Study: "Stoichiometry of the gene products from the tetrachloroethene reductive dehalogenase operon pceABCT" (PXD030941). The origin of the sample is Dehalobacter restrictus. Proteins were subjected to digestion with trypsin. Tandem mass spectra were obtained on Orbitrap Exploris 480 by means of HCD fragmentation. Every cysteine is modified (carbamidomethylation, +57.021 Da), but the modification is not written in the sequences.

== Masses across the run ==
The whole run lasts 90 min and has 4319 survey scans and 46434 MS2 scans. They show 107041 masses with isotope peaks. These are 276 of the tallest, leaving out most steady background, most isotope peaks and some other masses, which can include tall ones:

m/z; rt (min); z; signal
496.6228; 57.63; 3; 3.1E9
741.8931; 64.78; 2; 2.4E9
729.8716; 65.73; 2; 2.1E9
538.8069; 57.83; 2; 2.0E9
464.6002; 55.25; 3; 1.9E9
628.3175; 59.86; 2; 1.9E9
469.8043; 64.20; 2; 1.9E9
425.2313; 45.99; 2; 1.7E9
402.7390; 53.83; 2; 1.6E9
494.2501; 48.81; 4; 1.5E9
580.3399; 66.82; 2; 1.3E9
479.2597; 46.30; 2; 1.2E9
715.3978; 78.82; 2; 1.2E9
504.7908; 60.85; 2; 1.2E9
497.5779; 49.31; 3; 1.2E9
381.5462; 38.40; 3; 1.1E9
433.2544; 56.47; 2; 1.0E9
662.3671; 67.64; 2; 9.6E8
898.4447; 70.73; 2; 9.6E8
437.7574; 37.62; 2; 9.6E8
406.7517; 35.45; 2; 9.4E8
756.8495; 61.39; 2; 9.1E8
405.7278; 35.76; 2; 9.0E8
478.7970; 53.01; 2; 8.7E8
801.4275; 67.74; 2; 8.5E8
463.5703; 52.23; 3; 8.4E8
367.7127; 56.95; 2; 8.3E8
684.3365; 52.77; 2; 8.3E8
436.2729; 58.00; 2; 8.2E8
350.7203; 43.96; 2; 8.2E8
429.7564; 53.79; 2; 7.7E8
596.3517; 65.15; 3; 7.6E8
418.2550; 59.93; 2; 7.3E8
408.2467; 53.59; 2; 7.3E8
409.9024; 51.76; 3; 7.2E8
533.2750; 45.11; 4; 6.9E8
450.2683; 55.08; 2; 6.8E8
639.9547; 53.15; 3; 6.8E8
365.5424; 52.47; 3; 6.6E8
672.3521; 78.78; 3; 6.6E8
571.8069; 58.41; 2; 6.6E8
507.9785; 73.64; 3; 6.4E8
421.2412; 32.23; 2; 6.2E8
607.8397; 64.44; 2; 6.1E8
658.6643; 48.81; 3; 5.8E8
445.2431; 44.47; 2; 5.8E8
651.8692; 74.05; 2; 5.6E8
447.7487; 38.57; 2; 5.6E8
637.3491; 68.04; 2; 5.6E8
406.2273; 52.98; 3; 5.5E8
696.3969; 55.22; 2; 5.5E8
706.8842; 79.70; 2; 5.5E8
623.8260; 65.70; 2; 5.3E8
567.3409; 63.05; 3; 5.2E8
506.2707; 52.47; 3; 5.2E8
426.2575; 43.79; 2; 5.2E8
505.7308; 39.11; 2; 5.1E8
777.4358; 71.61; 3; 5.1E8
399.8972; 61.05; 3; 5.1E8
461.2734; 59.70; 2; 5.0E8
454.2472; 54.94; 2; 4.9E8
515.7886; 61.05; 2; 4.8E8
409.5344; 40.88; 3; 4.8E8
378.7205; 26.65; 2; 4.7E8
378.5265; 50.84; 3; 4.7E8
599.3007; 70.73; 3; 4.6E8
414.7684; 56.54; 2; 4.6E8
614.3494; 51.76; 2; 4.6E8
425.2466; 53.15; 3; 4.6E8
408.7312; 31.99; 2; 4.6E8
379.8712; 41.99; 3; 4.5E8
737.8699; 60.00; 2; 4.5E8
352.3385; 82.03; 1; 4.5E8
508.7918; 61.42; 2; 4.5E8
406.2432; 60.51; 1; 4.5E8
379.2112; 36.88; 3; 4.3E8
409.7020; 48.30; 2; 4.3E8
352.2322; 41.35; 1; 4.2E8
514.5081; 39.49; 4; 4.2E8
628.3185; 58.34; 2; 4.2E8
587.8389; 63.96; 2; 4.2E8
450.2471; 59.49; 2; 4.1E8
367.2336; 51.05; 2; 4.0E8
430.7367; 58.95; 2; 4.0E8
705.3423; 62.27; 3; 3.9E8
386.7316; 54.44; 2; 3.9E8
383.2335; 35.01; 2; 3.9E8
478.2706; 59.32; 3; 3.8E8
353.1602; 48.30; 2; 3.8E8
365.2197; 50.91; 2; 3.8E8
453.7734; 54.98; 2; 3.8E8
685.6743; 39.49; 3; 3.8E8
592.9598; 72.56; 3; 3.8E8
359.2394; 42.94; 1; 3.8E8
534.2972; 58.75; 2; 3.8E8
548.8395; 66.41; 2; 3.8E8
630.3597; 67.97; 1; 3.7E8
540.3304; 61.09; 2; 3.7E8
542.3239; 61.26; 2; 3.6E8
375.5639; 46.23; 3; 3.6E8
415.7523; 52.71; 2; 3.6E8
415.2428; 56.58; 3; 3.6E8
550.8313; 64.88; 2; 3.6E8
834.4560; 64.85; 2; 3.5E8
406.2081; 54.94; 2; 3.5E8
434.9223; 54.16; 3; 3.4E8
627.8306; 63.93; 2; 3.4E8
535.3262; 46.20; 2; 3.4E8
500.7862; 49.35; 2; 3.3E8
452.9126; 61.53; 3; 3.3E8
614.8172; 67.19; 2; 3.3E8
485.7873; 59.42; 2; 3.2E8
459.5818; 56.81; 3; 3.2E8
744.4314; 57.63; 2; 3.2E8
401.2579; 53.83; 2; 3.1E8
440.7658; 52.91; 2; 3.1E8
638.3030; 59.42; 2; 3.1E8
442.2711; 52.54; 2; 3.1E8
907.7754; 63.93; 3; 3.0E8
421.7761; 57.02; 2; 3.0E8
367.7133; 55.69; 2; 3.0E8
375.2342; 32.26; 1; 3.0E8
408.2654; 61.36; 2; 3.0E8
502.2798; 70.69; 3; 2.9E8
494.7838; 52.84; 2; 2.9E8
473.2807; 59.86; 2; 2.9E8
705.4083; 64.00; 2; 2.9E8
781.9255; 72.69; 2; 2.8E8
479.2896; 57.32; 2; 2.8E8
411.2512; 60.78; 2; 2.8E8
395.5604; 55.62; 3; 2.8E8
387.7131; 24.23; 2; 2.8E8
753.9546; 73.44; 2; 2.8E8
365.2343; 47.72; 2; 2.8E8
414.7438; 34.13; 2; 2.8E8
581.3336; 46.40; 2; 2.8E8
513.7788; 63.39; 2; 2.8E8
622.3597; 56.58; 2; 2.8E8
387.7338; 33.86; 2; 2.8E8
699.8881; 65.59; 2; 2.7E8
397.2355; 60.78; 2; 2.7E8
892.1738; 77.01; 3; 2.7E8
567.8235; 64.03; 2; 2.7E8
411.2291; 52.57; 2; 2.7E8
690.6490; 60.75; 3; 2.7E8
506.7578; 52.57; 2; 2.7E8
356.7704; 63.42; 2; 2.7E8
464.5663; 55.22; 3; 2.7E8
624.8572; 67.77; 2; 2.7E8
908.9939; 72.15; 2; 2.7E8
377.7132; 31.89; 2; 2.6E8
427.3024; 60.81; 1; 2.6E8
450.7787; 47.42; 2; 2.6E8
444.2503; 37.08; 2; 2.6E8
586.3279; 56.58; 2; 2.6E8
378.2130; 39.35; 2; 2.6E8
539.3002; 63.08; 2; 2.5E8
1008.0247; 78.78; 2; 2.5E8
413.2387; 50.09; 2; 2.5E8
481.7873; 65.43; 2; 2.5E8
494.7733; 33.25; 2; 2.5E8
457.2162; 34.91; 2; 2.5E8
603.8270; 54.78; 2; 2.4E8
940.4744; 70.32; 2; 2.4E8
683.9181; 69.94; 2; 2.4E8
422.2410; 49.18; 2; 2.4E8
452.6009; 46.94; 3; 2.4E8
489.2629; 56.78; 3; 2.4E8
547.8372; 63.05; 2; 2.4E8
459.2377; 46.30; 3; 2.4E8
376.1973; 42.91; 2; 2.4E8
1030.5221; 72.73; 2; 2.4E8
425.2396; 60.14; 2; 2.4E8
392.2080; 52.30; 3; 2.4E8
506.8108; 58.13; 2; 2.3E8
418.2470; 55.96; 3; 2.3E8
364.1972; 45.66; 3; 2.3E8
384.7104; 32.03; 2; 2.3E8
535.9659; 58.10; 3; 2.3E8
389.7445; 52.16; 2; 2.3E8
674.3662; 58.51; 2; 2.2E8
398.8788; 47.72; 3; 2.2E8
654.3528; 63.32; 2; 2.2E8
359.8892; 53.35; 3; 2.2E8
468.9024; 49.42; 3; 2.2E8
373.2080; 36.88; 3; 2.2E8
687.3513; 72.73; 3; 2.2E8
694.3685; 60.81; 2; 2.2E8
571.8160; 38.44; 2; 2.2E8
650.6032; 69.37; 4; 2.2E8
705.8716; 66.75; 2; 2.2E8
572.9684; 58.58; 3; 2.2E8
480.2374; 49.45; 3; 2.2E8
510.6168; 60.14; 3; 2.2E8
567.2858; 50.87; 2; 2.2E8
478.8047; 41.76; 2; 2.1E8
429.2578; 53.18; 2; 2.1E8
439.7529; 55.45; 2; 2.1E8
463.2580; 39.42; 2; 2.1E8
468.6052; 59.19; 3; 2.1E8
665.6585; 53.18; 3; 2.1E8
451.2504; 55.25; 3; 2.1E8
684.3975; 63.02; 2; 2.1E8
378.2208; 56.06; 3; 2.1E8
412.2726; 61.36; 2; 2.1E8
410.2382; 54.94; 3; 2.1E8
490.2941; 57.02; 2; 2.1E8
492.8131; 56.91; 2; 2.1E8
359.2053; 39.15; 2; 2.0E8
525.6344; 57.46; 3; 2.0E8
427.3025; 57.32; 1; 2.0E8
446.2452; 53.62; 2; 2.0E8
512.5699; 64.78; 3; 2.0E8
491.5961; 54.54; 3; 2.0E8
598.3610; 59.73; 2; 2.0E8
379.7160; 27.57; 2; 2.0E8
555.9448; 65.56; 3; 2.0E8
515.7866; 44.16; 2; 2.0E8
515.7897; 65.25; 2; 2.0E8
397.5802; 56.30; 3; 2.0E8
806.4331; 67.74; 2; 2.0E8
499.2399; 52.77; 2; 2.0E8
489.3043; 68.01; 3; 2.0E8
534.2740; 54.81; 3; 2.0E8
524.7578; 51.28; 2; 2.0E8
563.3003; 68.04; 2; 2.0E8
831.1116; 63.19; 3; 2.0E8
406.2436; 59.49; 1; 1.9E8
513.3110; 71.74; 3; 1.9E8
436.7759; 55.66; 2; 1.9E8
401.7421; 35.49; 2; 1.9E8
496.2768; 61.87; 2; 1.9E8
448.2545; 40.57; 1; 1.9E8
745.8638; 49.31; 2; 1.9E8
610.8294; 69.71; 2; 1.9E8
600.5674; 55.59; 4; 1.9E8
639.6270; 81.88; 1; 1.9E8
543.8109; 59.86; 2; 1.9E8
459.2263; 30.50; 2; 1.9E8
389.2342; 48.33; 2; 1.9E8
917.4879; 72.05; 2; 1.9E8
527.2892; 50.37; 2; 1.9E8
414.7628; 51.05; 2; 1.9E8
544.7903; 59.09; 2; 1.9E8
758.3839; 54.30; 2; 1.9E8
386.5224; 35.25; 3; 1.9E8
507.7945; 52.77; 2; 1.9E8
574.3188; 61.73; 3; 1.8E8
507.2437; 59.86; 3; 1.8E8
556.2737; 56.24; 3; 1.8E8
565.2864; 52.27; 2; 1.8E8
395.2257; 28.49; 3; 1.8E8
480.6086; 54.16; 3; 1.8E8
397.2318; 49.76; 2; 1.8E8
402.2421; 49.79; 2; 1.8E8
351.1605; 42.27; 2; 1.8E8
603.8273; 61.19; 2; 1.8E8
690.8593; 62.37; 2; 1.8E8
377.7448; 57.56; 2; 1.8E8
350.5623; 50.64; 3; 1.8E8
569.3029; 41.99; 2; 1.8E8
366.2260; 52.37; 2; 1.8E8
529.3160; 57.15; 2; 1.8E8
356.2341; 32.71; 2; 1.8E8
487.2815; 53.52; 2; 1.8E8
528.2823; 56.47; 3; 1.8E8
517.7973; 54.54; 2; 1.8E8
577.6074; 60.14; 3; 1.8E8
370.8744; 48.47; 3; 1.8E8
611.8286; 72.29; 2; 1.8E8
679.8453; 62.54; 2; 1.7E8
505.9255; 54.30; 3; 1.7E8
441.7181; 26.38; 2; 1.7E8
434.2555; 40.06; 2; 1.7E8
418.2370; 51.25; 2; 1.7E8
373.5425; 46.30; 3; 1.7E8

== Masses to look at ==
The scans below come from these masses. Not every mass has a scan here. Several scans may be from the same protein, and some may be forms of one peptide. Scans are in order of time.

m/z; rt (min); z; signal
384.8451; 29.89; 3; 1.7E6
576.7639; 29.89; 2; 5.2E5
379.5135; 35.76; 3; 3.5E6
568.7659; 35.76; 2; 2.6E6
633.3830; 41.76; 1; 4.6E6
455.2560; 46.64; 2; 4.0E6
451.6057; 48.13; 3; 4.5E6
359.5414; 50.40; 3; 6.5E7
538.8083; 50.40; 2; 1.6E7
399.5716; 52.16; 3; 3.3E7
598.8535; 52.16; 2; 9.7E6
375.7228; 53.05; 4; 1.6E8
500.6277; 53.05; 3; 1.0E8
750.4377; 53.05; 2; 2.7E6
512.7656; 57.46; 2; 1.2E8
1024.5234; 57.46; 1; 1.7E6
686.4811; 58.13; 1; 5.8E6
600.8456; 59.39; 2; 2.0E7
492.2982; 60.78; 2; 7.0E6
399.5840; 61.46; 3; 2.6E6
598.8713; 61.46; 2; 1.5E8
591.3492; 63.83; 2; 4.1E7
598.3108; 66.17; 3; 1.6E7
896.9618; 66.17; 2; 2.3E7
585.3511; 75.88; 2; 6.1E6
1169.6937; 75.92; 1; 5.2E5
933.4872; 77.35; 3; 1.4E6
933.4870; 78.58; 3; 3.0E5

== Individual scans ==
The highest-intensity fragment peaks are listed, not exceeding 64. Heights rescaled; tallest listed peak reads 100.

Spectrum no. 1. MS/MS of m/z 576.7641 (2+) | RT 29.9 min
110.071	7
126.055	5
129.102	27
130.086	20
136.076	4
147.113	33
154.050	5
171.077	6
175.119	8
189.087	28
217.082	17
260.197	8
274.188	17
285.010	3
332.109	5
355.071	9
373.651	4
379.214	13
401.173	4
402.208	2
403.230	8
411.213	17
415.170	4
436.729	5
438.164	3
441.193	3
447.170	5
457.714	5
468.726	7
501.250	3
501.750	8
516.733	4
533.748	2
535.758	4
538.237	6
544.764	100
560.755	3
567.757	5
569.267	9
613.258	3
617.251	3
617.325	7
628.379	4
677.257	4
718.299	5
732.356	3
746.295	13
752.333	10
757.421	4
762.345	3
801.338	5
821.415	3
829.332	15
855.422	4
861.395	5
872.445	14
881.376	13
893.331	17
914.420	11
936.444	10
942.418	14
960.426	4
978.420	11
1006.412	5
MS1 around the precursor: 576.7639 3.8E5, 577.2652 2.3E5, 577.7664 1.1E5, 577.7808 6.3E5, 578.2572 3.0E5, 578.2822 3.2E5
Best match: SEDEREM(ox)IK
How sure: very high
Close rivals: none
Assignments:
544.764 → prec-CH4SO++
147.113 → y1
189.087 → a2
129.102 → y1-H2O
130.086 → y1-NH3
411.213 → y6++
893.331 → b7
217.082 → b2
829.332 → b7-CH4SO
872.445 → y7-CH4SO
942.418 → b8-CH4SO
379.214 → y6-CH4SO++
746.295 → b6
978.420 → a8
936.444 → y7
260.197 → y2
468.726 → y7++
447.170 → b7++
718.299 → a6
567.757 → prec-H2O++
436.729 → y7-CH4SO++
1006.412 → b8
332.109 → b3
757.421 → y6-CH4SO
628.379 → y5-CH4SO
373.651 → b6++
821.415 → y6
617.251 → b5
438.164 → b7-H2O++
402.208 → y6-H2O++

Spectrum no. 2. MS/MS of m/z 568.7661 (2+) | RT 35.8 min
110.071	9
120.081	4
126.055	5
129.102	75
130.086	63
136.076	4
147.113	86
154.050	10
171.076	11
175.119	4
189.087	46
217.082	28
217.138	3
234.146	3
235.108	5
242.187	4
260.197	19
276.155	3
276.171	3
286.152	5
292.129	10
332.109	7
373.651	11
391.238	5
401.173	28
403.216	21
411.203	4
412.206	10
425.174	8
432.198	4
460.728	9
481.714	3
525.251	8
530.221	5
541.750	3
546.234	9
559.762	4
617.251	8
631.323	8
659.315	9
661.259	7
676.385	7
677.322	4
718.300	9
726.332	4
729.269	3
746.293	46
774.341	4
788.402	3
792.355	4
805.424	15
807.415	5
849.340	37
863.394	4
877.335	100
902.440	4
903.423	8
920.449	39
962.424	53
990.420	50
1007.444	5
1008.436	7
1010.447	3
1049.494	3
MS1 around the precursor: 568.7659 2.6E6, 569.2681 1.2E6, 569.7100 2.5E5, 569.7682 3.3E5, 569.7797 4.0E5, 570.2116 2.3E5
Relative to scan 1, this peptide measures about 16.00 Da lighter. Shared peaks include that scan's b2, b3, b5, b6, b6++, y1 and y2. Shifted by that mass, divided by the ion's charge: that scan's b7 to 877.335, b8 to 990.420, y6 to 805.424, y6++ to 403.216, y7 to 920.449.
Best match: SEDEREMIK
How sure: very high
Close rivals: none
Assignments:
877.335 → b7
147.113 → y1
129.102 → y1-H2O
130.086 → y1-NH3
962.424 → a8
990.420 → b8
746.293 → b6
189.087 → a2
920.449 → y7
849.340 → a7
217.082 → b2
403.216 → y6++
260.197 → y2
805.424 → y6
373.651 → b6++
546.234 → internal-EREM
460.728 → y7++
718.300 → a6
903.423 → y7-NH3
617.251 → b5
525.251 → y8++
676.385 → y5
332.109 → b3
530.221 → internal-EDER
391.238 → y3
286.152 → internal-ER
902.440 → y7-H2O
559.762 → prec-H2O++
242.187 → y2-H2O
1049.494 → y8
788.402 → y6-NH3
729.269 → b6-NH3

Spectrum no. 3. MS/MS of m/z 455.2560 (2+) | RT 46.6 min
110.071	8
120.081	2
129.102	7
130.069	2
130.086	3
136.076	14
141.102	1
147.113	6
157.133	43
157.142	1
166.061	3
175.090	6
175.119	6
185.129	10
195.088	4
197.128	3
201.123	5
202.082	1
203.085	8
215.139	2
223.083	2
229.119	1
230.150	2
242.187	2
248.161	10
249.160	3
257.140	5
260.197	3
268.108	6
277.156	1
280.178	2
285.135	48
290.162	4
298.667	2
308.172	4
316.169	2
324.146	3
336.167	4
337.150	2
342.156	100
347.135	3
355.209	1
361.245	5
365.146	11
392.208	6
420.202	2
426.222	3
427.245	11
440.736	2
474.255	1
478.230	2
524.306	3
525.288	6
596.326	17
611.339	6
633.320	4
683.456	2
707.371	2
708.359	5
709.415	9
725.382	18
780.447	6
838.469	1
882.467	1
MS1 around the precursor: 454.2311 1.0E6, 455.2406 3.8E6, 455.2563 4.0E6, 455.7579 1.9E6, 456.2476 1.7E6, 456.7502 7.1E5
Best match: ALNSYITK
How sure: very high
Close rivals: none
Assignments:
157.133 → a2
725.382 → y6
136.076 → imm Y
365.146 → internal-NSY
185.129 → b2
248.161 → y2
129.102 → y1-H2O
611.339 → y5
147.113 → y1
708.359 → y6-NH3
361.245 → y3
524.306 → y4
130.086 → y1-NH3
347.135 → internal-NSY-H2O
478.230 → internal-LNSY
707.371 → y6-H2O
230.150 → y2-H2O
838.469 → y7

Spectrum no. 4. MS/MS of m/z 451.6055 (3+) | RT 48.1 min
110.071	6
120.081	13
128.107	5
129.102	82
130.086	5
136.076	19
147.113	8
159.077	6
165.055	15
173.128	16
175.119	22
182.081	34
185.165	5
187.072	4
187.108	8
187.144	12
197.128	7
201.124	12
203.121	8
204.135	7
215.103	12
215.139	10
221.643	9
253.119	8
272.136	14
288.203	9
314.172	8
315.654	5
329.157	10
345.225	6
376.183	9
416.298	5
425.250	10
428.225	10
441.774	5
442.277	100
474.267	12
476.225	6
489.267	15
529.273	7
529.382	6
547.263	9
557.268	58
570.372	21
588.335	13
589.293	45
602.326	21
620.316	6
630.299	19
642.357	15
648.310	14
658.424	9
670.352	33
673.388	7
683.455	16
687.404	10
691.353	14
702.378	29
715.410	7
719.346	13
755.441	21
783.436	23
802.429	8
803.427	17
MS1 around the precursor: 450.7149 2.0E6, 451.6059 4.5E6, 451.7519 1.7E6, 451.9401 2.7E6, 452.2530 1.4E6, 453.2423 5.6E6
Best match: RGDVEILKPGLR
How sure: very high
Close rivals: none
Assignments:
442.277 → y4
557.268 → b5
670.352 → b6
783.436 → b7
175.119 → y1
570.372 → y5
755.441 → a7
683.455 → y6
642.357 → a6
428.225 → b4
329.157 → b3
425.250 → y4-NH3
221.643 → y4++
288.203 → y2
529.273 → a5
345.225 → y3

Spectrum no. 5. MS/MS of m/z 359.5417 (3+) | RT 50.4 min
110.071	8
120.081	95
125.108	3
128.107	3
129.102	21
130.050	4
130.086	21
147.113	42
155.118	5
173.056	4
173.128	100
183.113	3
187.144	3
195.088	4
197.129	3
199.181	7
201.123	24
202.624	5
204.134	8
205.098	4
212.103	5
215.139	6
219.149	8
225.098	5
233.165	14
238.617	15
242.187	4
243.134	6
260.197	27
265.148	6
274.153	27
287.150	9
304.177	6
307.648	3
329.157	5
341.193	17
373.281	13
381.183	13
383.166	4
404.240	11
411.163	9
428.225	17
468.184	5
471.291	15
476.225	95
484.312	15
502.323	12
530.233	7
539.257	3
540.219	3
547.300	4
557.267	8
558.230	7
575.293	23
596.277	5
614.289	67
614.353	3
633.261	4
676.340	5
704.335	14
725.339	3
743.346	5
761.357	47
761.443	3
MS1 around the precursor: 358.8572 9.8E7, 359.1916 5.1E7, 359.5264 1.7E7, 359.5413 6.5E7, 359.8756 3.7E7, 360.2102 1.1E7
Best match: FRGDVEILK
How sure: very high
Close rivals: none
Assignments:
476.225 → b4
120.081 → imm F
147.113 → y1
260.197 → y2
575.293 → b5
129.102 → y1-H2O
130.086 → y1-NH3
428.225 → internal-RGDV
484.312 → y4-H2O
238.617 → b4++
704.335 → b6
373.281 → y3
502.323 → y4
287.150 → b2-NH3
243.134 → internal-EI
215.139 → internal-EI-CO
304.177 → b2
329.157 → internal-RGD
676.340 → a6
173.056 → internal-GD
547.300 → a5
242.187 → y2-H2O
187.144 → y3++

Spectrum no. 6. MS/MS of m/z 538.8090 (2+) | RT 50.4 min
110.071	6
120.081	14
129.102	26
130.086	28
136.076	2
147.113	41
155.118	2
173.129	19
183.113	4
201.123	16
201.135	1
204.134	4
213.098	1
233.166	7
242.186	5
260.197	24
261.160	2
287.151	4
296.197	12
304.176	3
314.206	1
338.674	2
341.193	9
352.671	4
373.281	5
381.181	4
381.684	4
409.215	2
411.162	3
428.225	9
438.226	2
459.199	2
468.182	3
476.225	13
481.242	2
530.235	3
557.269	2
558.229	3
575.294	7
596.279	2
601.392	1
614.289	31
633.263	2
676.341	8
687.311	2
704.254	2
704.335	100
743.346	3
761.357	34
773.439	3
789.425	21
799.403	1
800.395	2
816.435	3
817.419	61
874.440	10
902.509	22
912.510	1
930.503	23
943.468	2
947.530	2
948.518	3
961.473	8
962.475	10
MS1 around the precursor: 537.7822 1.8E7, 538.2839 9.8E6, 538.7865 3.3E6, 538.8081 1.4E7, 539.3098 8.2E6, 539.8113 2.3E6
Same neutral mass as scan 5, at another charge and at about the same time. The peaks in common include scan 5's b2, b4, b5, b6, y1, y2 and y3.
Best match: FRGDVEILK
How sure: very high
Close rivals: none
Assignments:
704.335 → b6
817.419 → b7
147.113 → y1
130.086 → y1-NH3
129.102 → y1-H2O
260.197 → y2
930.503 → b8
902.509 → a8
789.425 → a7
120.081 → imm F
476.225 → b4
428.225 → internal-RGDV
676.341 → a6
575.294 → b5
242.186 → y2-H2O
373.281 → y3
352.671 → b6++
287.151 → b2-NH3
773.439 → y7
304.176 → b2
687.311 → b6-NH3
800.395 → b7-NH3
459.199 → b4-NH3
409.215 → b7++
799.403 → b7-H2O
601.392 → y5

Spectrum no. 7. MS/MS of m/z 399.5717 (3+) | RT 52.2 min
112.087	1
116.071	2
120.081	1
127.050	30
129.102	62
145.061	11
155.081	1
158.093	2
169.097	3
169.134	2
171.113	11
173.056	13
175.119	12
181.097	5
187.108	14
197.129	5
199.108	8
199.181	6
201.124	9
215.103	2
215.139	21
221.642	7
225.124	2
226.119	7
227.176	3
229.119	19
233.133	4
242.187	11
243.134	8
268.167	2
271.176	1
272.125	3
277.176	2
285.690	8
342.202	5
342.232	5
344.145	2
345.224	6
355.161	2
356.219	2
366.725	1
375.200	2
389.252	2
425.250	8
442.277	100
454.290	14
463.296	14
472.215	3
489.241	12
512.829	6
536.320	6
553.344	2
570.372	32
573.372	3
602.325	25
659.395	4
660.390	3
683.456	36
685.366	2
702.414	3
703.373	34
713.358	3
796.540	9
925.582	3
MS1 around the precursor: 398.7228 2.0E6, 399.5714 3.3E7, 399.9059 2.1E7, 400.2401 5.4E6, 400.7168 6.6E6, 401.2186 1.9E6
Against scan 4, this peptide measures about 156.10 Da lighter. Shared peaks include that scan's y1, y3, y4, y4++, y5 and y6. Shifted by that mass: that scan's b3 to 173.056 (b2 here), b4 to 272.125 (b3 here).
Best match: GDVEILKPGLR
How sure: very high
Close rivals: none
Assignments:
442.277 → y4
683.456 → y6
570.372 → y5
215.139 → internal-EI-CO
229.119 → internal-VE
187.108 → internal-DV-CO
463.296 → y8++
454.290 → y8-H2O++
173.056 → b2
175.119 → y1
242.187 → internal-LK
171.113 → internal-GL
145.061 → a2
796.540 → y7
201.124 → internal-VE-CO
425.250 → y4-NH3
243.134 → internal-EI
285.690 → y5++
221.642 → y4++
199.181 → internal-IL-CO
345.224 → y3
512.829 → y9++
342.202 → internal-VEI
342.232 → y6++
272.125 → b3
925.582 → y8
227.176 → internal-IL
215.103 → internal-DV
344.145 → internal-DVE
268.167 → internal-PGL
225.124 → internal-EI-H2O
277.176 → y5-NH3++
553.344 → y5-NH3
158.093 → y1-NH3
356.219 → internal-EIL
271.176 → y2-NH3
112.087 → imm R-NH3
155.081 → internal-PG

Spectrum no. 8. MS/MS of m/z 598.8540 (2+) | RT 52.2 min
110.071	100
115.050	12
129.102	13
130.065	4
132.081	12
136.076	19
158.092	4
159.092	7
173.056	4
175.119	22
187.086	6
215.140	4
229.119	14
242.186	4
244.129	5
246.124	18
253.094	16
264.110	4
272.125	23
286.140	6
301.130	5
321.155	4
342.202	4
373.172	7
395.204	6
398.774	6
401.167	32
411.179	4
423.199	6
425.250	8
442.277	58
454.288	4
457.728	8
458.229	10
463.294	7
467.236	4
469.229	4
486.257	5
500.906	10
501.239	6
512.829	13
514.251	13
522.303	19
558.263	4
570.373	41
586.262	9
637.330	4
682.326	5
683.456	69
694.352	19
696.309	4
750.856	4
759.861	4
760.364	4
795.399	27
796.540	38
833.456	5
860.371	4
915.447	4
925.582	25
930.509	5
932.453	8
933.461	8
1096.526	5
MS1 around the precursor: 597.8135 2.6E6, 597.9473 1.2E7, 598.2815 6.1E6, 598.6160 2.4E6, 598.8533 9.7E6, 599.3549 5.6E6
Same neutral mass as scan 7, in a different charge state and at about the same time. Shared peaks include that scan's y1, y4, y5, y6, y7, y8, y8++ and y9++.
Best match: GDVEILKPGLR
How sure: very high
Close rivals: none
Assignments:
683.456 → y6
442.277 → y4
570.373 → y5
796.540 → y7
401.167 → b4
925.582 → y8
272.125 → b3
175.119 → y1
229.119 → internal-VE
512.829 → y9++
514.251 → b5
425.250 → y4-NH3
463.294 → y8++
373.172 → a4
398.774 → y7++
486.257 → a5
244.129 → a3
454.288 → y8-H2O++
242.186 → internal-LK
173.056 → b2
342.202 → internal-VEI
158.092 → y1-NH3
Probable co-eluting peptide: SWHDGLYHTGDLAYR/3 at m/z 597.61, with b3 411.179, y4 522.303, y5 637.330, y6 694.352, b6 696.309, y7 795.399, y8 932.453

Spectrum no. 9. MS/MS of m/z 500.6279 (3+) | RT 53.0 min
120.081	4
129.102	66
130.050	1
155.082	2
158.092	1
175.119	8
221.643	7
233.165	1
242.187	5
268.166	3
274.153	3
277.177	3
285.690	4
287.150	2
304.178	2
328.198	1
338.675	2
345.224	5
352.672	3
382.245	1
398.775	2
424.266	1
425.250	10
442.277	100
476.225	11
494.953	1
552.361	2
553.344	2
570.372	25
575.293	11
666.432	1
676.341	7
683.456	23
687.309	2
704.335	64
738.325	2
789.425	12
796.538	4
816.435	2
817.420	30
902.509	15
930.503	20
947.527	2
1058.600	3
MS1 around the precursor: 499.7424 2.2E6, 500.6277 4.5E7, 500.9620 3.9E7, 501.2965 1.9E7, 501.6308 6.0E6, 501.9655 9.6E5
Against scan 4, the neutral mass is about 147.07 Da heavier. Shared peaks include scan 4's y1, y3, y4, y4++, y5 and y6. Moved by the same mass: that scan's b3 to 476.225 (b4 here), b4 to 575.293 (b5 here), b5 to 704.335 (b6 here), b6 to 817.420 (b7 here), b7 to 930.503 (b8 here).
Best match: FRGDVEILKPGLR
How sure: very high
Close rivals: none
Assignments:
442.277 → y4
704.335 → b6
817.420 → b7
570.372 → y5
683.456 → y6
930.503 → b8
902.509 → a8
789.425 → a7
476.225 → b4
575.293 → b5
425.250 → y4-NH3
175.119 → y1
221.643 → y4++
676.341 → a6
345.224 → y3
242.187 → internal-LK
120.081 → imm F
285.690 → y5++
796.538 → y7
268.166 → internal-PGL
352.672 → b6++
1058.600 → b9
277.177 → y5-NH3++
553.344 → y5-NH3
398.775 → y7++
155.082 → internal-PG
304.178 → b2
287.150 → b2-NH3
687.309 → b6-NH3
424.266 → y4-H2O
158.092 → y1-NH3
494.953 → prec-NH3+++
328.198 → y3-NH3
666.432 → y6-NH3

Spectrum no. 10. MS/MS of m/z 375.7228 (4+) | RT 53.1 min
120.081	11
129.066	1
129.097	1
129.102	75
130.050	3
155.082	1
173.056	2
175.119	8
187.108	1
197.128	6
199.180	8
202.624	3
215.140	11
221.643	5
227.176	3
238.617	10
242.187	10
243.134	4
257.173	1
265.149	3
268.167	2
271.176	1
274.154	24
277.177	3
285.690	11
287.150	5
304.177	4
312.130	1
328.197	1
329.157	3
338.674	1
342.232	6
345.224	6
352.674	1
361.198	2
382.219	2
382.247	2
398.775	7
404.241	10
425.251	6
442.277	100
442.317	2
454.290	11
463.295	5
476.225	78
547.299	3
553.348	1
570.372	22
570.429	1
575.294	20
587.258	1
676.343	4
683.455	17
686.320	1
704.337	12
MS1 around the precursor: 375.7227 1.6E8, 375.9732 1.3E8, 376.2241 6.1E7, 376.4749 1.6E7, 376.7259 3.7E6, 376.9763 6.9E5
The same neutral mass as scan 9, in a different charge state and at about the same time. Shared peaks include that scan's y1, y3, y4, y4++, y5, y5++, y6 and y7++.
Best match: FRGDVEILKPGLR
How sure: very high
Close rivals: none
Assignments:
442.277 → y4
476.225 → b4
570.372 → y5
575.294 → b5
683.455 → y6
704.337 → b6
285.690 → y5++
215.140 → internal-EI-CO
454.290 → y8-H2O++
120.081 → imm F
238.617 → b4++
242.187 → internal-LK
175.119 → y1
199.180 → internal-IL-CO
398.775 → y7++
425.251 → y4-NH3
345.224 → y3
342.232 → y6++
463.295 → y8++
287.150 → b2-NH3
221.643 → y4++
676.343 → a6
304.177 → b2
243.134 → internal-EI
277.177 → y5-NH3++
329.157 → internal-RGD
547.299 → a5
227.176 → internal-IL
361.198 → b3
173.056 → internal-GD
268.167 → internal-PGL
155.082 → internal-PG
352.674 → b6++
553.348 → y5-NH3
686.320 → b6-H2O
271.176 → y2-NH3
328.197 → y3-NH3

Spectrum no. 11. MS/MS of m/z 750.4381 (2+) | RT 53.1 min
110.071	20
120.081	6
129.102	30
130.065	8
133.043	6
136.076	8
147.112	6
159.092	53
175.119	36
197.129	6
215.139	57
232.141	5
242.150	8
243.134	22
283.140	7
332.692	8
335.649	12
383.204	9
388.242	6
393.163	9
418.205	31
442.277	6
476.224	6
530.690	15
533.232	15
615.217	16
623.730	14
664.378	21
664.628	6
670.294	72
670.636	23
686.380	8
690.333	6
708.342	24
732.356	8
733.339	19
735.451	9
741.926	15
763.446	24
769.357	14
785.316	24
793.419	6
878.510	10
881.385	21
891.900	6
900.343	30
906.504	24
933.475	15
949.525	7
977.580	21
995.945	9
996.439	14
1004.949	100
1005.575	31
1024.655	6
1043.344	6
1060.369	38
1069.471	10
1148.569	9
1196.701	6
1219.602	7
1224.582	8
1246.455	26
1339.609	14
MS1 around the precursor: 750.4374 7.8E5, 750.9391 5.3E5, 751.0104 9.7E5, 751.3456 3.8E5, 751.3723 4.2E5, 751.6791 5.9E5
Same neutral mass as scan 9, at another charge and at about the same time. Shared peaks include scan 9's b4, y1 and y4.
Best match: FRGDVEILKPGLR
How sure: high
Close rivals: none
Assignments:
175.119 → y1
741.926 → prec-NH3++
120.081 → imm F
1196.701 → y11
1024.655 → y9
476.224 → b4
442.277 → y4

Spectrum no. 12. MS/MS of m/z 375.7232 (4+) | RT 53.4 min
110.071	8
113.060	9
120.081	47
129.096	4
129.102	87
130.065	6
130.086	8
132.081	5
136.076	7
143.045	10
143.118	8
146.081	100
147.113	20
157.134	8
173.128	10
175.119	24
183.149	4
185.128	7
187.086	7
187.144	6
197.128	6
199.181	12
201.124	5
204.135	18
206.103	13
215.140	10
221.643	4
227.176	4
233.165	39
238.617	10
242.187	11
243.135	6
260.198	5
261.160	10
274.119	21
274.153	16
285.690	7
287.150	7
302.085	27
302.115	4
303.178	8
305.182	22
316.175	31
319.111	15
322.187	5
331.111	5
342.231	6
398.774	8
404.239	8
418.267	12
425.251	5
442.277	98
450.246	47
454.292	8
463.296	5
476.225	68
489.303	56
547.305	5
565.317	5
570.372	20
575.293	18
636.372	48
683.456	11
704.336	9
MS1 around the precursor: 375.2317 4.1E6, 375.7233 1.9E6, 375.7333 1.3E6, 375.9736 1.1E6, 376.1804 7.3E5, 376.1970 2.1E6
The same precursor as scan 10 and at about the same time. The peaks in common include that scan's y4, y4++, y5, y5++, y6, y6++, y7++ and y8++.
Best match: FRGDVEILKPGLR
How sure: very high
Close rivals: none
Assignments:
442.277 → y4
476.225 → b4
120.081 → imm F
175.119 → y1
570.372 → y5
575.293 → b5
683.456 → y6
238.617 → b4++
704.336 → b6
454.292 → y8-H2O++
398.774 → y7++
285.690 → y5++
287.150 → b2-NH3
342.231 → y6++
463.296 → y8++
425.251 → y4-NH3
221.643 → y4++

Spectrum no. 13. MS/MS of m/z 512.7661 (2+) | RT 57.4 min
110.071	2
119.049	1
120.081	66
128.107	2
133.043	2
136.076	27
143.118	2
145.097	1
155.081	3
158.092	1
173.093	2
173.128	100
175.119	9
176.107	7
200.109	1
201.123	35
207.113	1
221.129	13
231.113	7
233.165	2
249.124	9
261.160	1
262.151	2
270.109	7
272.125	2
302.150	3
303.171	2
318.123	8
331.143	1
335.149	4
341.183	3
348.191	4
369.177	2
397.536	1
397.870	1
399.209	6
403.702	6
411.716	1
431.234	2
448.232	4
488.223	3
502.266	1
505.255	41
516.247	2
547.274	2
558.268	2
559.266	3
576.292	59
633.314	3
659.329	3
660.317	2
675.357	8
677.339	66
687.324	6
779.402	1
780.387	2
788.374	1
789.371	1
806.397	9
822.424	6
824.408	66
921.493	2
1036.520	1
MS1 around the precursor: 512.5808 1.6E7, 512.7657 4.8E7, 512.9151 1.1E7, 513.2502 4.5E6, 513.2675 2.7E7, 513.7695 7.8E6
Best match: SLFTAGLCR
How sure: very high
Close rivals: none
Assignments:
173.128 → a2
120.081 → imm F
824.408 → y7
677.339 → y6
576.292 → y5
505.255 → y4
201.123 → b2
221.129 → internal-FT-CO
249.124 → internal-FT
175.119 → y1
806.397 → y7-H2O
318.123 → y2-NH3
231.113 → internal-FT-H2O
403.702 → y7-H2O++
348.191 → b3
448.232 → y3
335.149 → y2
559.266 → y5-NH3
659.329 → y6-H2O
155.081 → internal-TA-H2O
173.093 → internal-TA
660.317 → y6-NH3
233.165 → internal-LF-CO
133.043 → imm C(cam)
158.092 → y1-NH3
331.143 → internal-GLC
261.160 → internal-LF
145.097 → internal-TA-CO
502.266 → b5-H2O

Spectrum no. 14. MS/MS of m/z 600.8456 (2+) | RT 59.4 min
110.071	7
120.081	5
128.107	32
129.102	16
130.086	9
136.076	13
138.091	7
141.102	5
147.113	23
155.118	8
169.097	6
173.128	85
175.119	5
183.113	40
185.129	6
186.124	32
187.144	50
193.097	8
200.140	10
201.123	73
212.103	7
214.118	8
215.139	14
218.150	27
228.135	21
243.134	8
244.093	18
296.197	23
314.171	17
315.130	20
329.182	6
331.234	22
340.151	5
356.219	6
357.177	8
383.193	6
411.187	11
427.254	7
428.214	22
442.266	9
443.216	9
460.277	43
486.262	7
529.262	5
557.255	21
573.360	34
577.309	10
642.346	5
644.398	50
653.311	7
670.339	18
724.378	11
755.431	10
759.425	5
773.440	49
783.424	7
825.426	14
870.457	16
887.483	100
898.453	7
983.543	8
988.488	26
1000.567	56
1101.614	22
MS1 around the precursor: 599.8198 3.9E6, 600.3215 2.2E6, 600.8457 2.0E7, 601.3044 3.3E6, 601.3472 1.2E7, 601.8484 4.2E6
Best match: VTINEAIEIAK
How sure: low
Close rivals: VTLNEAIEIAK, low
I/L variants: identical fragment masses.
Assignments (best match):
887.483 → y8
173.128 → a2
201.123 → b2
1000.567 → y9
187.144 → internal-TI-CO
644.398 → y6
773.440 → y7
460.277 → y4
183.113 → b2-H2O
573.360 → y5
218.150 → y2
296.197 → b3-H2O
147.113 → y1
331.234 → y3
1101.614 → y10
428.214 → internal-INEA
228.135 → internal-IN
315.130 → internal-NEA
244.093 → internal-NE
314.171 → internal-EAI
870.457 → b8
129.102 → y1-H2O
215.139 → internal-TI
200.140 → y2-H2O
755.431 → y7-H2O
130.086 → y1-NH3
442.266 → y4-H2O
443.216 → internal-EAIE
357.177 → internal-INE
983.543 → b9
243.134 → internal-IE
427.254 → internal-AIEI
356.219 → internal-IEI
185.129 → internal-AI
329.182 → internal-TIN

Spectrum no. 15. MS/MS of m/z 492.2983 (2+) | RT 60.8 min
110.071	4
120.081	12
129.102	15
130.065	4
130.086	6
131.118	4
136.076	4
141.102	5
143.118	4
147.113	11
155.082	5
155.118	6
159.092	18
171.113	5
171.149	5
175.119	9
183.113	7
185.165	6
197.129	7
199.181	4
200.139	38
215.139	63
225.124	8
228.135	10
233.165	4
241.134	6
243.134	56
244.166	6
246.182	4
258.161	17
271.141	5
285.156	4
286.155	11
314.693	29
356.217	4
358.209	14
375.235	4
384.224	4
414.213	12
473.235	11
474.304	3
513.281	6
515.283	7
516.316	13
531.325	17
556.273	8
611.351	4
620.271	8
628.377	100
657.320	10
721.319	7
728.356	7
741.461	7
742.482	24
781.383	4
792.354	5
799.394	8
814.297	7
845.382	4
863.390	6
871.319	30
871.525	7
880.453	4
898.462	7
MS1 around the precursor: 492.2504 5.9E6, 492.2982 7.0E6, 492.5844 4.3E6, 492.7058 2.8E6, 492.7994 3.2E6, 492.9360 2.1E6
Best match: ELIPGVSLR
How sure: very high
Close rivals: none
Assignments:
628.377 → y6
215.139 → a2
243.134 → b2
314.693 → y6++
531.325 → y5
358.209 → y3-NH3
175.119 → y1
225.124 → b2-H2O
741.461 → y7
155.082 → internal-PG
611.351 → y6-NH3
375.235 → y3
356.217 → b3
474.304 → y4

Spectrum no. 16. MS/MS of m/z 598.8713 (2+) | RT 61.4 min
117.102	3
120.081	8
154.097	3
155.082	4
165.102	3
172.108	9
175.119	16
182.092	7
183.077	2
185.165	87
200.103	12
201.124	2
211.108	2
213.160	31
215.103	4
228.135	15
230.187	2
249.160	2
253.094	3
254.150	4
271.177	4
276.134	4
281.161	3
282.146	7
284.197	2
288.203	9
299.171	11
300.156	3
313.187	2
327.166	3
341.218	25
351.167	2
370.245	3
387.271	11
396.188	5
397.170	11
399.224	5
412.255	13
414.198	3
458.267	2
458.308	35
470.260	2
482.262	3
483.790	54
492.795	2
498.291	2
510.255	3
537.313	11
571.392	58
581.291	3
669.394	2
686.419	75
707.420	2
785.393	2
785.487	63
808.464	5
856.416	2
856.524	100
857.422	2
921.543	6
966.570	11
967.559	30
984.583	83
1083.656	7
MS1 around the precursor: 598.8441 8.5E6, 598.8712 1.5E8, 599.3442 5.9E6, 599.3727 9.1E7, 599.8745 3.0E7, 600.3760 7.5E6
Best match: IVQAVDIAVIR
How sure: very high
Close rivals: none
Assignments:
856.524 → y8
185.165 → a2
984.583 → y9
686.419 → y6
785.487 → y7
571.392 → y5
483.790 → y9-H2O++
458.308 → y4
213.160 → b2
967.559 → y9-NH3
341.218 → b3
175.119 → y1
228.135 → internal-VQ
412.255 → b4
200.103 → internal-QA
387.271 → y3
966.570 → y9-H2O
299.171 → internal-VQA
172.108 → internal-QA-CO
288.203 → y2
1083.656 → y10
399.224 → internal-AVDI
271.177 → y2-NH3
215.103 → internal-VD
300.156 → internal-DIA
370.245 → y3-NH3
414.198 → internal-QAVD
492.795 → y9++
284.197 → internal-IAV
669.394 → y6-NH3

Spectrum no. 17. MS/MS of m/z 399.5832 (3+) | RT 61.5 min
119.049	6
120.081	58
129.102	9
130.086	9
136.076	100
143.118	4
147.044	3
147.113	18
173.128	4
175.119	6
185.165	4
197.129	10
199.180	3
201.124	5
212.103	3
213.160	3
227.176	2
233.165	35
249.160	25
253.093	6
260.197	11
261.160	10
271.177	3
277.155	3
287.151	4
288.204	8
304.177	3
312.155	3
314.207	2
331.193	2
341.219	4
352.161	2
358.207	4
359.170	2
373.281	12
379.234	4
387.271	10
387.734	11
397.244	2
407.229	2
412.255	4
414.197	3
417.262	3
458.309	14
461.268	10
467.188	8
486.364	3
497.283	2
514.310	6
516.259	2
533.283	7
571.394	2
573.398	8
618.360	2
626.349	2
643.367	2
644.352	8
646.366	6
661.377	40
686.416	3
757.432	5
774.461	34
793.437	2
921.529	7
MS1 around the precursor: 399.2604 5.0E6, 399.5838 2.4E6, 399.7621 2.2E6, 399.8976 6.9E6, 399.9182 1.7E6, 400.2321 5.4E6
The same neutral mass as scan 16, in a different charge state and at about the same time. Shared peaks include that scan's b3, b4, y1, y2, y3, y4, y5 and y6.
Best match: IVQAVDIAVIR
How sure: high
Close rivals: none
Assignments:
458.309 → y4
387.271 → y3
288.204 → y2
175.119 → y1
341.219 → b3
412.255 → b4
185.165 → a2
213.160 → b2
271.177 → y2-NH3
686.416 → y6
626.349 → b6
571.394 → y5

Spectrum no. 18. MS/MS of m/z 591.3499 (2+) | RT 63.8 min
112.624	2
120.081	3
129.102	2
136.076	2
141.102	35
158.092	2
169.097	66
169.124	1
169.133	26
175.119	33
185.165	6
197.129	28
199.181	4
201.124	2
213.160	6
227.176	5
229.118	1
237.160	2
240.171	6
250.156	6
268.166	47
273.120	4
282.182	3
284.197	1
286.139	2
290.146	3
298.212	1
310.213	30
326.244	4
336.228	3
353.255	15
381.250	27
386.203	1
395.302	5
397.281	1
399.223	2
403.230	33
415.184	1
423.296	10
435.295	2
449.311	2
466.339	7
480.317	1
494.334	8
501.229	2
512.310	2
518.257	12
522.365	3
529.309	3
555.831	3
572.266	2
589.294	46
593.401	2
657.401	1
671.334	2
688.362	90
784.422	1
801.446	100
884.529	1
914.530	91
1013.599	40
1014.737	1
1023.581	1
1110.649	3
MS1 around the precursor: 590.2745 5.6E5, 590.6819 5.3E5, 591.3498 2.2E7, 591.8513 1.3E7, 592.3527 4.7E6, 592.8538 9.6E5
Best match: APVLLVADIDR
How sure: very high
Close rivals: none
Assignments:
801.446 → y7
914.530 → y8
688.362 → y6
169.097 → b2
268.166 → b3
589.294 → y5
1013.599 → y9
141.102 → a2
403.230 → y3
175.119 → y1
310.213 → internal-PVL
197.129 → internal-PV
381.250 → b4
169.133 → internal-PV-CO
353.255 → a4
518.257 → y4
423.296 → internal-PVLL
494.334 → b5
466.339 → a5
250.156 → b3-H2O
213.160 → internal-VL
185.165 → internal-VL-CO
240.171 → a3
227.176 → internal-LL
326.244 → internal-VLL
273.120 → y2-NH3
199.181 → internal-LL-CO
522.365 → internal-PVLLV
1110.649 → y10
290.146 → y2
555.831 → y10++
501.229 → y4-NH3
572.266 → y5-NH3
671.334 → y6-NH3
286.139 → internal-VAD
399.223 → internal-LVAD
593.401 → b6
201.124 → internal-DI-CO
158.092 → y1-NH3
284.197 → internal-LVA
386.203 → y3-NH3
784.422 → y7-NH3
415.184 → internal-ADID
229.118 → internal-DI
397.281 → internal-LLVA

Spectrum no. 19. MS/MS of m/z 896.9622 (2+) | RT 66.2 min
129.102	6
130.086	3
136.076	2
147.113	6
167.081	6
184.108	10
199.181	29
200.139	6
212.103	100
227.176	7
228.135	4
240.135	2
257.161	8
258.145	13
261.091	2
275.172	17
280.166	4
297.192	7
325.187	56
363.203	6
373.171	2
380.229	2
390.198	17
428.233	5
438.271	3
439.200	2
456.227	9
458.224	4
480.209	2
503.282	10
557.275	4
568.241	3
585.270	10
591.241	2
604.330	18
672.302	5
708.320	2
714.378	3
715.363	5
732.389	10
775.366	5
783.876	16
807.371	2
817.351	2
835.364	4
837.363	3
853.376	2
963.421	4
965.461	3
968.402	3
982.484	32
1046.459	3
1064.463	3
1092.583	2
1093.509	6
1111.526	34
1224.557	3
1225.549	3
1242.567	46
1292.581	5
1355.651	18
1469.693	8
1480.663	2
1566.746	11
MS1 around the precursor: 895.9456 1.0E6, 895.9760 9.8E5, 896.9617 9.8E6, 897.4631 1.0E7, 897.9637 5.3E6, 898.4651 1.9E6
Best match: LIPNIMESYQTLDQK
How sure: very high
Close rivals: none
Assignments:
212.103 → internal-PN
325.187 → internal-IPN
1242.567 → y10
1111.526 → y9
982.484 → y8
199.181 → a2
604.330 → y5
1355.651 → y11
390.198 → y3
275.172 → y2
783.876 → y13++
258.145 → y2-NH3
1566.746 → y13
732.389 → y6
503.282 → y4
585.270 → internal-PNIME
184.108 → internal-PN-CO
456.227 → internal-PNIM
1469.693 → y12
257.161 → y2-H2O
227.176 → b2
147.113 → y1
200.139 → internal-NI-CO
1093.509 → y9-H2O
129.102 → y1-H2O
715.363 → y6-NH3
775.366 → y13-NH3++
672.302 → internal-PNIMES
458.224 → internal-QTLD
228.135 → internal-NI
438.271 → b4
1225.549 → y10-NH3
1224.557 → y10-H2O
130.086 → y1-NH3
714.378 → y6-H2O
965.461 → y8-NH3
261.091 → internal-ME
480.209 → internal-SYQT
373.171 → y3-NH3
136.076 → imm Y

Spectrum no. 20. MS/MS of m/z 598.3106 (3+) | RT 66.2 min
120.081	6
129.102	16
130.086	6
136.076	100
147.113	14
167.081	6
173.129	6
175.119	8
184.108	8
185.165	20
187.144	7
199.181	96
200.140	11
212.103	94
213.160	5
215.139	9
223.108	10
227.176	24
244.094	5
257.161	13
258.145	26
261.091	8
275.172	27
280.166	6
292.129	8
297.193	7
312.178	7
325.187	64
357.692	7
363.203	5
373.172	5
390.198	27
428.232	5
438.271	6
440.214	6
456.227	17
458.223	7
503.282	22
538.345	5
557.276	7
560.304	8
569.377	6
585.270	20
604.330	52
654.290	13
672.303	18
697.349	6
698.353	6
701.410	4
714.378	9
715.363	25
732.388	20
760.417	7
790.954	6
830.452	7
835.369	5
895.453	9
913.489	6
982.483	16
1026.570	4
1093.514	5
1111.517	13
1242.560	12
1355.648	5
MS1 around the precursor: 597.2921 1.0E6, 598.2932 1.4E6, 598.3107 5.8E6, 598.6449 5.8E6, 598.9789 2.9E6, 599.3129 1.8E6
Same neutral mass as scan 19, at another charge and at about the same time. The peaks in common include scan 19's y3, y4, y5, y6, y8, y9, y10 and y11.
Best match: LIPNIMESYQTLDQK
How sure: very high
Close rivals: none
Assignments:
136.076 → imm Y
199.181 → a2
212.103 → internal-PN
325.187 → internal-IPN
604.330 → y5
275.172 → y2
390.198 → y3
258.145 → y2-NH3
715.363 → y6-NH3
227.176 → b2
503.282 → y4
585.270 → internal-PNIME
732.388 → y6
672.303 → internal-PNIMES
456.227 → internal-PNIM
982.483 → y8
129.102 → y1-H2O
147.113 → y1
1111.517 → y9
257.161 → y2-H2O
1242.560 → y10
714.378 → y6-H2O
895.453 → y7
215.139 → internal-TL
184.108 → internal-PN-CO
261.091 → internal-ME
292.129 → internal-YQ
458.223 → internal-QTLD
357.692 → y6-H2O++
187.144 → internal-TL-CO
130.086 → y1-NH3
438.271 → b4
1093.514 → y9-H2O
244.094 → internal-DQ
373.172 → y3-NH3
1355.648 → y11

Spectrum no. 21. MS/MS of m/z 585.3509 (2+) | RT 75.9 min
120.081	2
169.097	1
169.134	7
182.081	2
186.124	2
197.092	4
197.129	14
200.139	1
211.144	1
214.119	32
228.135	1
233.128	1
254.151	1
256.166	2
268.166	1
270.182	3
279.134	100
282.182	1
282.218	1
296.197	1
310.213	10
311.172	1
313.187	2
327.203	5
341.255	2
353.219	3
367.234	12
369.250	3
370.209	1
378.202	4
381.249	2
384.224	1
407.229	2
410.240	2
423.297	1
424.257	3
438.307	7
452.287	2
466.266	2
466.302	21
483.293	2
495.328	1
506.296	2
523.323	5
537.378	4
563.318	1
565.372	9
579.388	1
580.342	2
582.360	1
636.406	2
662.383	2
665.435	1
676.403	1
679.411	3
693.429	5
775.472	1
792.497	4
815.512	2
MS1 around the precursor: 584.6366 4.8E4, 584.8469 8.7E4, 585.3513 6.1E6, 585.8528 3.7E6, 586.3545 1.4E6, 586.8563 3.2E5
Best match: VNIPVIGVVPY
How sure: very high
Close rivals: none
Assignments:
279.134 → y2
214.119 → b2
466.302 → internal-PVIGV
197.129 → internal-PV
367.234 → internal-PVIG
310.213 → internal-IPV
565.372 → internal-PVIGVV
169.134 → internal-PV-CO
693.429 → b7
523.323 → b5
327.203 → b3
378.202 → y3
792.497 → b8
197.092 → b2-NH3
369.250 → internal-VIGV
270.182 → internal-VIG
353.219 → internal-GVVP
424.257 → b4
636.406 → b6
256.166 → internal-GVV
407.229 → b4-NH3
506.296 → b5-NH3
182.081 → y1
186.124 → a2
200.139 → internal-NI-CO
495.328 → a5
296.197 → internal-VVP
676.403 → b7-NH3
228.135 → internal-NI
423.297 → internal-IPVI
665.435 → a7
211.144 → internal-IP
775.472 → b8-NH3

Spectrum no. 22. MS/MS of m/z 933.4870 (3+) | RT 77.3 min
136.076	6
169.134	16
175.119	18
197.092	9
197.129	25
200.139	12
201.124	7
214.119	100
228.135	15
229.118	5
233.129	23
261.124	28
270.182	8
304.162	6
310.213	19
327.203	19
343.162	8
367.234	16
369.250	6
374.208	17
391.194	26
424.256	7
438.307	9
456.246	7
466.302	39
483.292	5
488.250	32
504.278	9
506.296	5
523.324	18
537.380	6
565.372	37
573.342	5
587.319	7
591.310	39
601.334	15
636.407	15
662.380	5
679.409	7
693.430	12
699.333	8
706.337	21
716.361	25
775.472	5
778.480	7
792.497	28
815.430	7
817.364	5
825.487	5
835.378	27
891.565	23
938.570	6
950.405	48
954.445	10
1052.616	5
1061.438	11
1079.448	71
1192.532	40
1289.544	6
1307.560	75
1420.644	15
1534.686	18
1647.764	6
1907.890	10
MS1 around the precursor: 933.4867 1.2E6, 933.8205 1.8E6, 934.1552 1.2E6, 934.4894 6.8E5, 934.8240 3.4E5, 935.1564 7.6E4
Against scan 21, this peptide measures about 1628.75 Da heavier. Shared peaks include scan 21's b2, b3, b4, b5, b6, b7 and b8. Moved by the same mass: scan 21's y2 to 1907.890 (y16 here).
Best match: VNIPVIGVVPYLNIDIEDEDSLSER
How sure: very high
Close rivals: none
Assignments:
214.119 → b2
1307.560 → y11
1079.448 → y9
950.405 → y8
1192.532 → y10
591.310 → y5
466.302 → internal-PVIGV
565.372 → internal-PVIGVV
488.250 → internal-PYLN
261.124 → internal-PY
792.497 → b8
835.378 → y7
391.194 → y3
197.129 → internal-PV
716.361 → internal-PYLNID
233.129 → internal-PY-CO
891.565 → b9
706.337 → y6
310.213 → internal-IPV
327.203 → b3
1534.686 → y13
523.324 → b5
175.119 → y1
374.208 → internal-PYL
169.134 → internal-PV-CO
367.234 → internal-PVIG
636.407 → b6
1420.644 → y12
228.135 → internal-NI
601.334 → internal-PYLNI
693.430 → b7
200.139 → internal-NI-CO
1061.438 → y9-H2O
954.445 → y16++
1907.890 → y16
197.092 → b2-NH3
504.278 → y4
270.182 → internal-VIG
343.162 → internal-NID
424.256 → b4
456.246 → internal-LNID
201.124 → internal-SL
304.162 → y2
1647.764 → y14
1289.544 → y11-H2O
369.250 → internal-VIGV
136.076 → imm Y
775.472 → b8-NH3
229.118 → internal-ID
506.296 → b5-NH3
817.364 → y7-H2O

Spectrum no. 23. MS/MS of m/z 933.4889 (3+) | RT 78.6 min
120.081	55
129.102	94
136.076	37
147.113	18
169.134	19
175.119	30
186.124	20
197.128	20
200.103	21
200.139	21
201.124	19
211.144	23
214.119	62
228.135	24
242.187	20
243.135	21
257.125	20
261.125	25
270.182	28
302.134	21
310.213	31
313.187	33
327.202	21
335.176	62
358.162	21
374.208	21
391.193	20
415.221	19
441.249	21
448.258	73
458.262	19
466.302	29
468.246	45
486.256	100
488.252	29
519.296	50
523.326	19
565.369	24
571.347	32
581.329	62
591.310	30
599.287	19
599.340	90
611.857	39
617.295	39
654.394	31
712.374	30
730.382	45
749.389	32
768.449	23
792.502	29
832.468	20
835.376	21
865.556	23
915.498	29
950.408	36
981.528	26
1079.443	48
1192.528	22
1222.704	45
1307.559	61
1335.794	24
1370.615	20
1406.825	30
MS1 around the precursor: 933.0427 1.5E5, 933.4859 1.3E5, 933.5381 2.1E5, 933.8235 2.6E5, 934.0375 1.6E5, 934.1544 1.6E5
The same precursor as scan 22. The peaks in common include scan 22's y1, y3, y5, y7, y8, y9, y10 and y11.
Best match: VNIPVIGVVPYLNIDIEDEDSLSER
How sure: very high
Close rivals: none
Assignments:
214.119 → b2
1307.559 → y11
1079.443 → y9
136.076 → imm Y
950.408 → y8
310.213 → internal-IPV
591.310 → y5
175.119 → y1
792.502 → b8
488.252 → internal-PYLN
466.302 → internal-PVIGV
270.182 → internal-VIG
565.369 → internal-PVIGVV
1192.528 → y10
374.208 → internal-PYL
327.202 → b3
358.162 → internal-DIE
835.376 → y7
391.193 → y3
186.124 → a2
523.326 → b5

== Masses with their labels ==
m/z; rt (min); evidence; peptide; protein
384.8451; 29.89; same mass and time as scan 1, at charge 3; SEDEREM(ox)IK; cobQ
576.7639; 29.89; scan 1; SEDEREM(ox)IK; cobQ
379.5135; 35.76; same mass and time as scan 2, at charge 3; SEDEREMIK; cobQ
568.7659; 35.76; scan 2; SEDEREMIK; cobQ
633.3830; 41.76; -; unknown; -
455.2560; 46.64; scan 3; ALNSYITK; cobQ
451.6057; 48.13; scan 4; RGDVEILKPGLR; cobQ
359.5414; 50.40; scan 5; FRGDVEILK; cobQ
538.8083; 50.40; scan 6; FRGDVEILK; cobQ
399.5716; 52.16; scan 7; GDVEILKPGLR; cobQ
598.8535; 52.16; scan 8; GDVEILKPGLR; cobQ
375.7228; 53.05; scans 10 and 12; FRGDVEILKPGLR; cobQ
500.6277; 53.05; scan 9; FRGDVEILKPGLR; cobQ
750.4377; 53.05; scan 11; FRGDVEILKPGLR; cobQ
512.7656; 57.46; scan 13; SLFTAGLCR; cobQ
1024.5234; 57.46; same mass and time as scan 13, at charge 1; SLFTAGLCR; cobQ
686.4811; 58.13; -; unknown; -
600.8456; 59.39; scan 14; VTINEAIEIAK (I or L uncertain); -
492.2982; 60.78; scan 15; ELIPGVSLR; cobQ
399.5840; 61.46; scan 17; IVQAVDIAVIR; cobQ
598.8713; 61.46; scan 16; IVQAVDIAVIR; cobQ
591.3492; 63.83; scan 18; APVLLVADIDR; cobQ
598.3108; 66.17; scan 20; LIPNIMESYQTLDQK; cobQ
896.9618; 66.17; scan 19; LIPNIMESYQTLDQK; cobQ
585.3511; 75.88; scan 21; VNIPVIGVVPY; cobQ
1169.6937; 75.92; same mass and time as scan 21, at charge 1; VNIPVIGVVPY; cobQ
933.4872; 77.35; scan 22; VNIPVIGVVPYLNIDIEDEDSLSER; cobQ
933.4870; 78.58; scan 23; VNIPVIGVVPYLNIDIEDEDSLSER; cobQ

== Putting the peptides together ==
- Scans 1, 2, 3, 4, 5, 6, 7, 8, 9, 10, 11, 12, 13, 15, 16, 17, 18, 19, 20, 21, 22 and 23: 13 peptides of Cobyric acid synthase (cobQ, A0A857DH41). These scans cover residues 17-25, 43-50, 111-125, 158-168, 183-191, 198-210, 216-240, 246-256 and 270-278 of its 503 residues.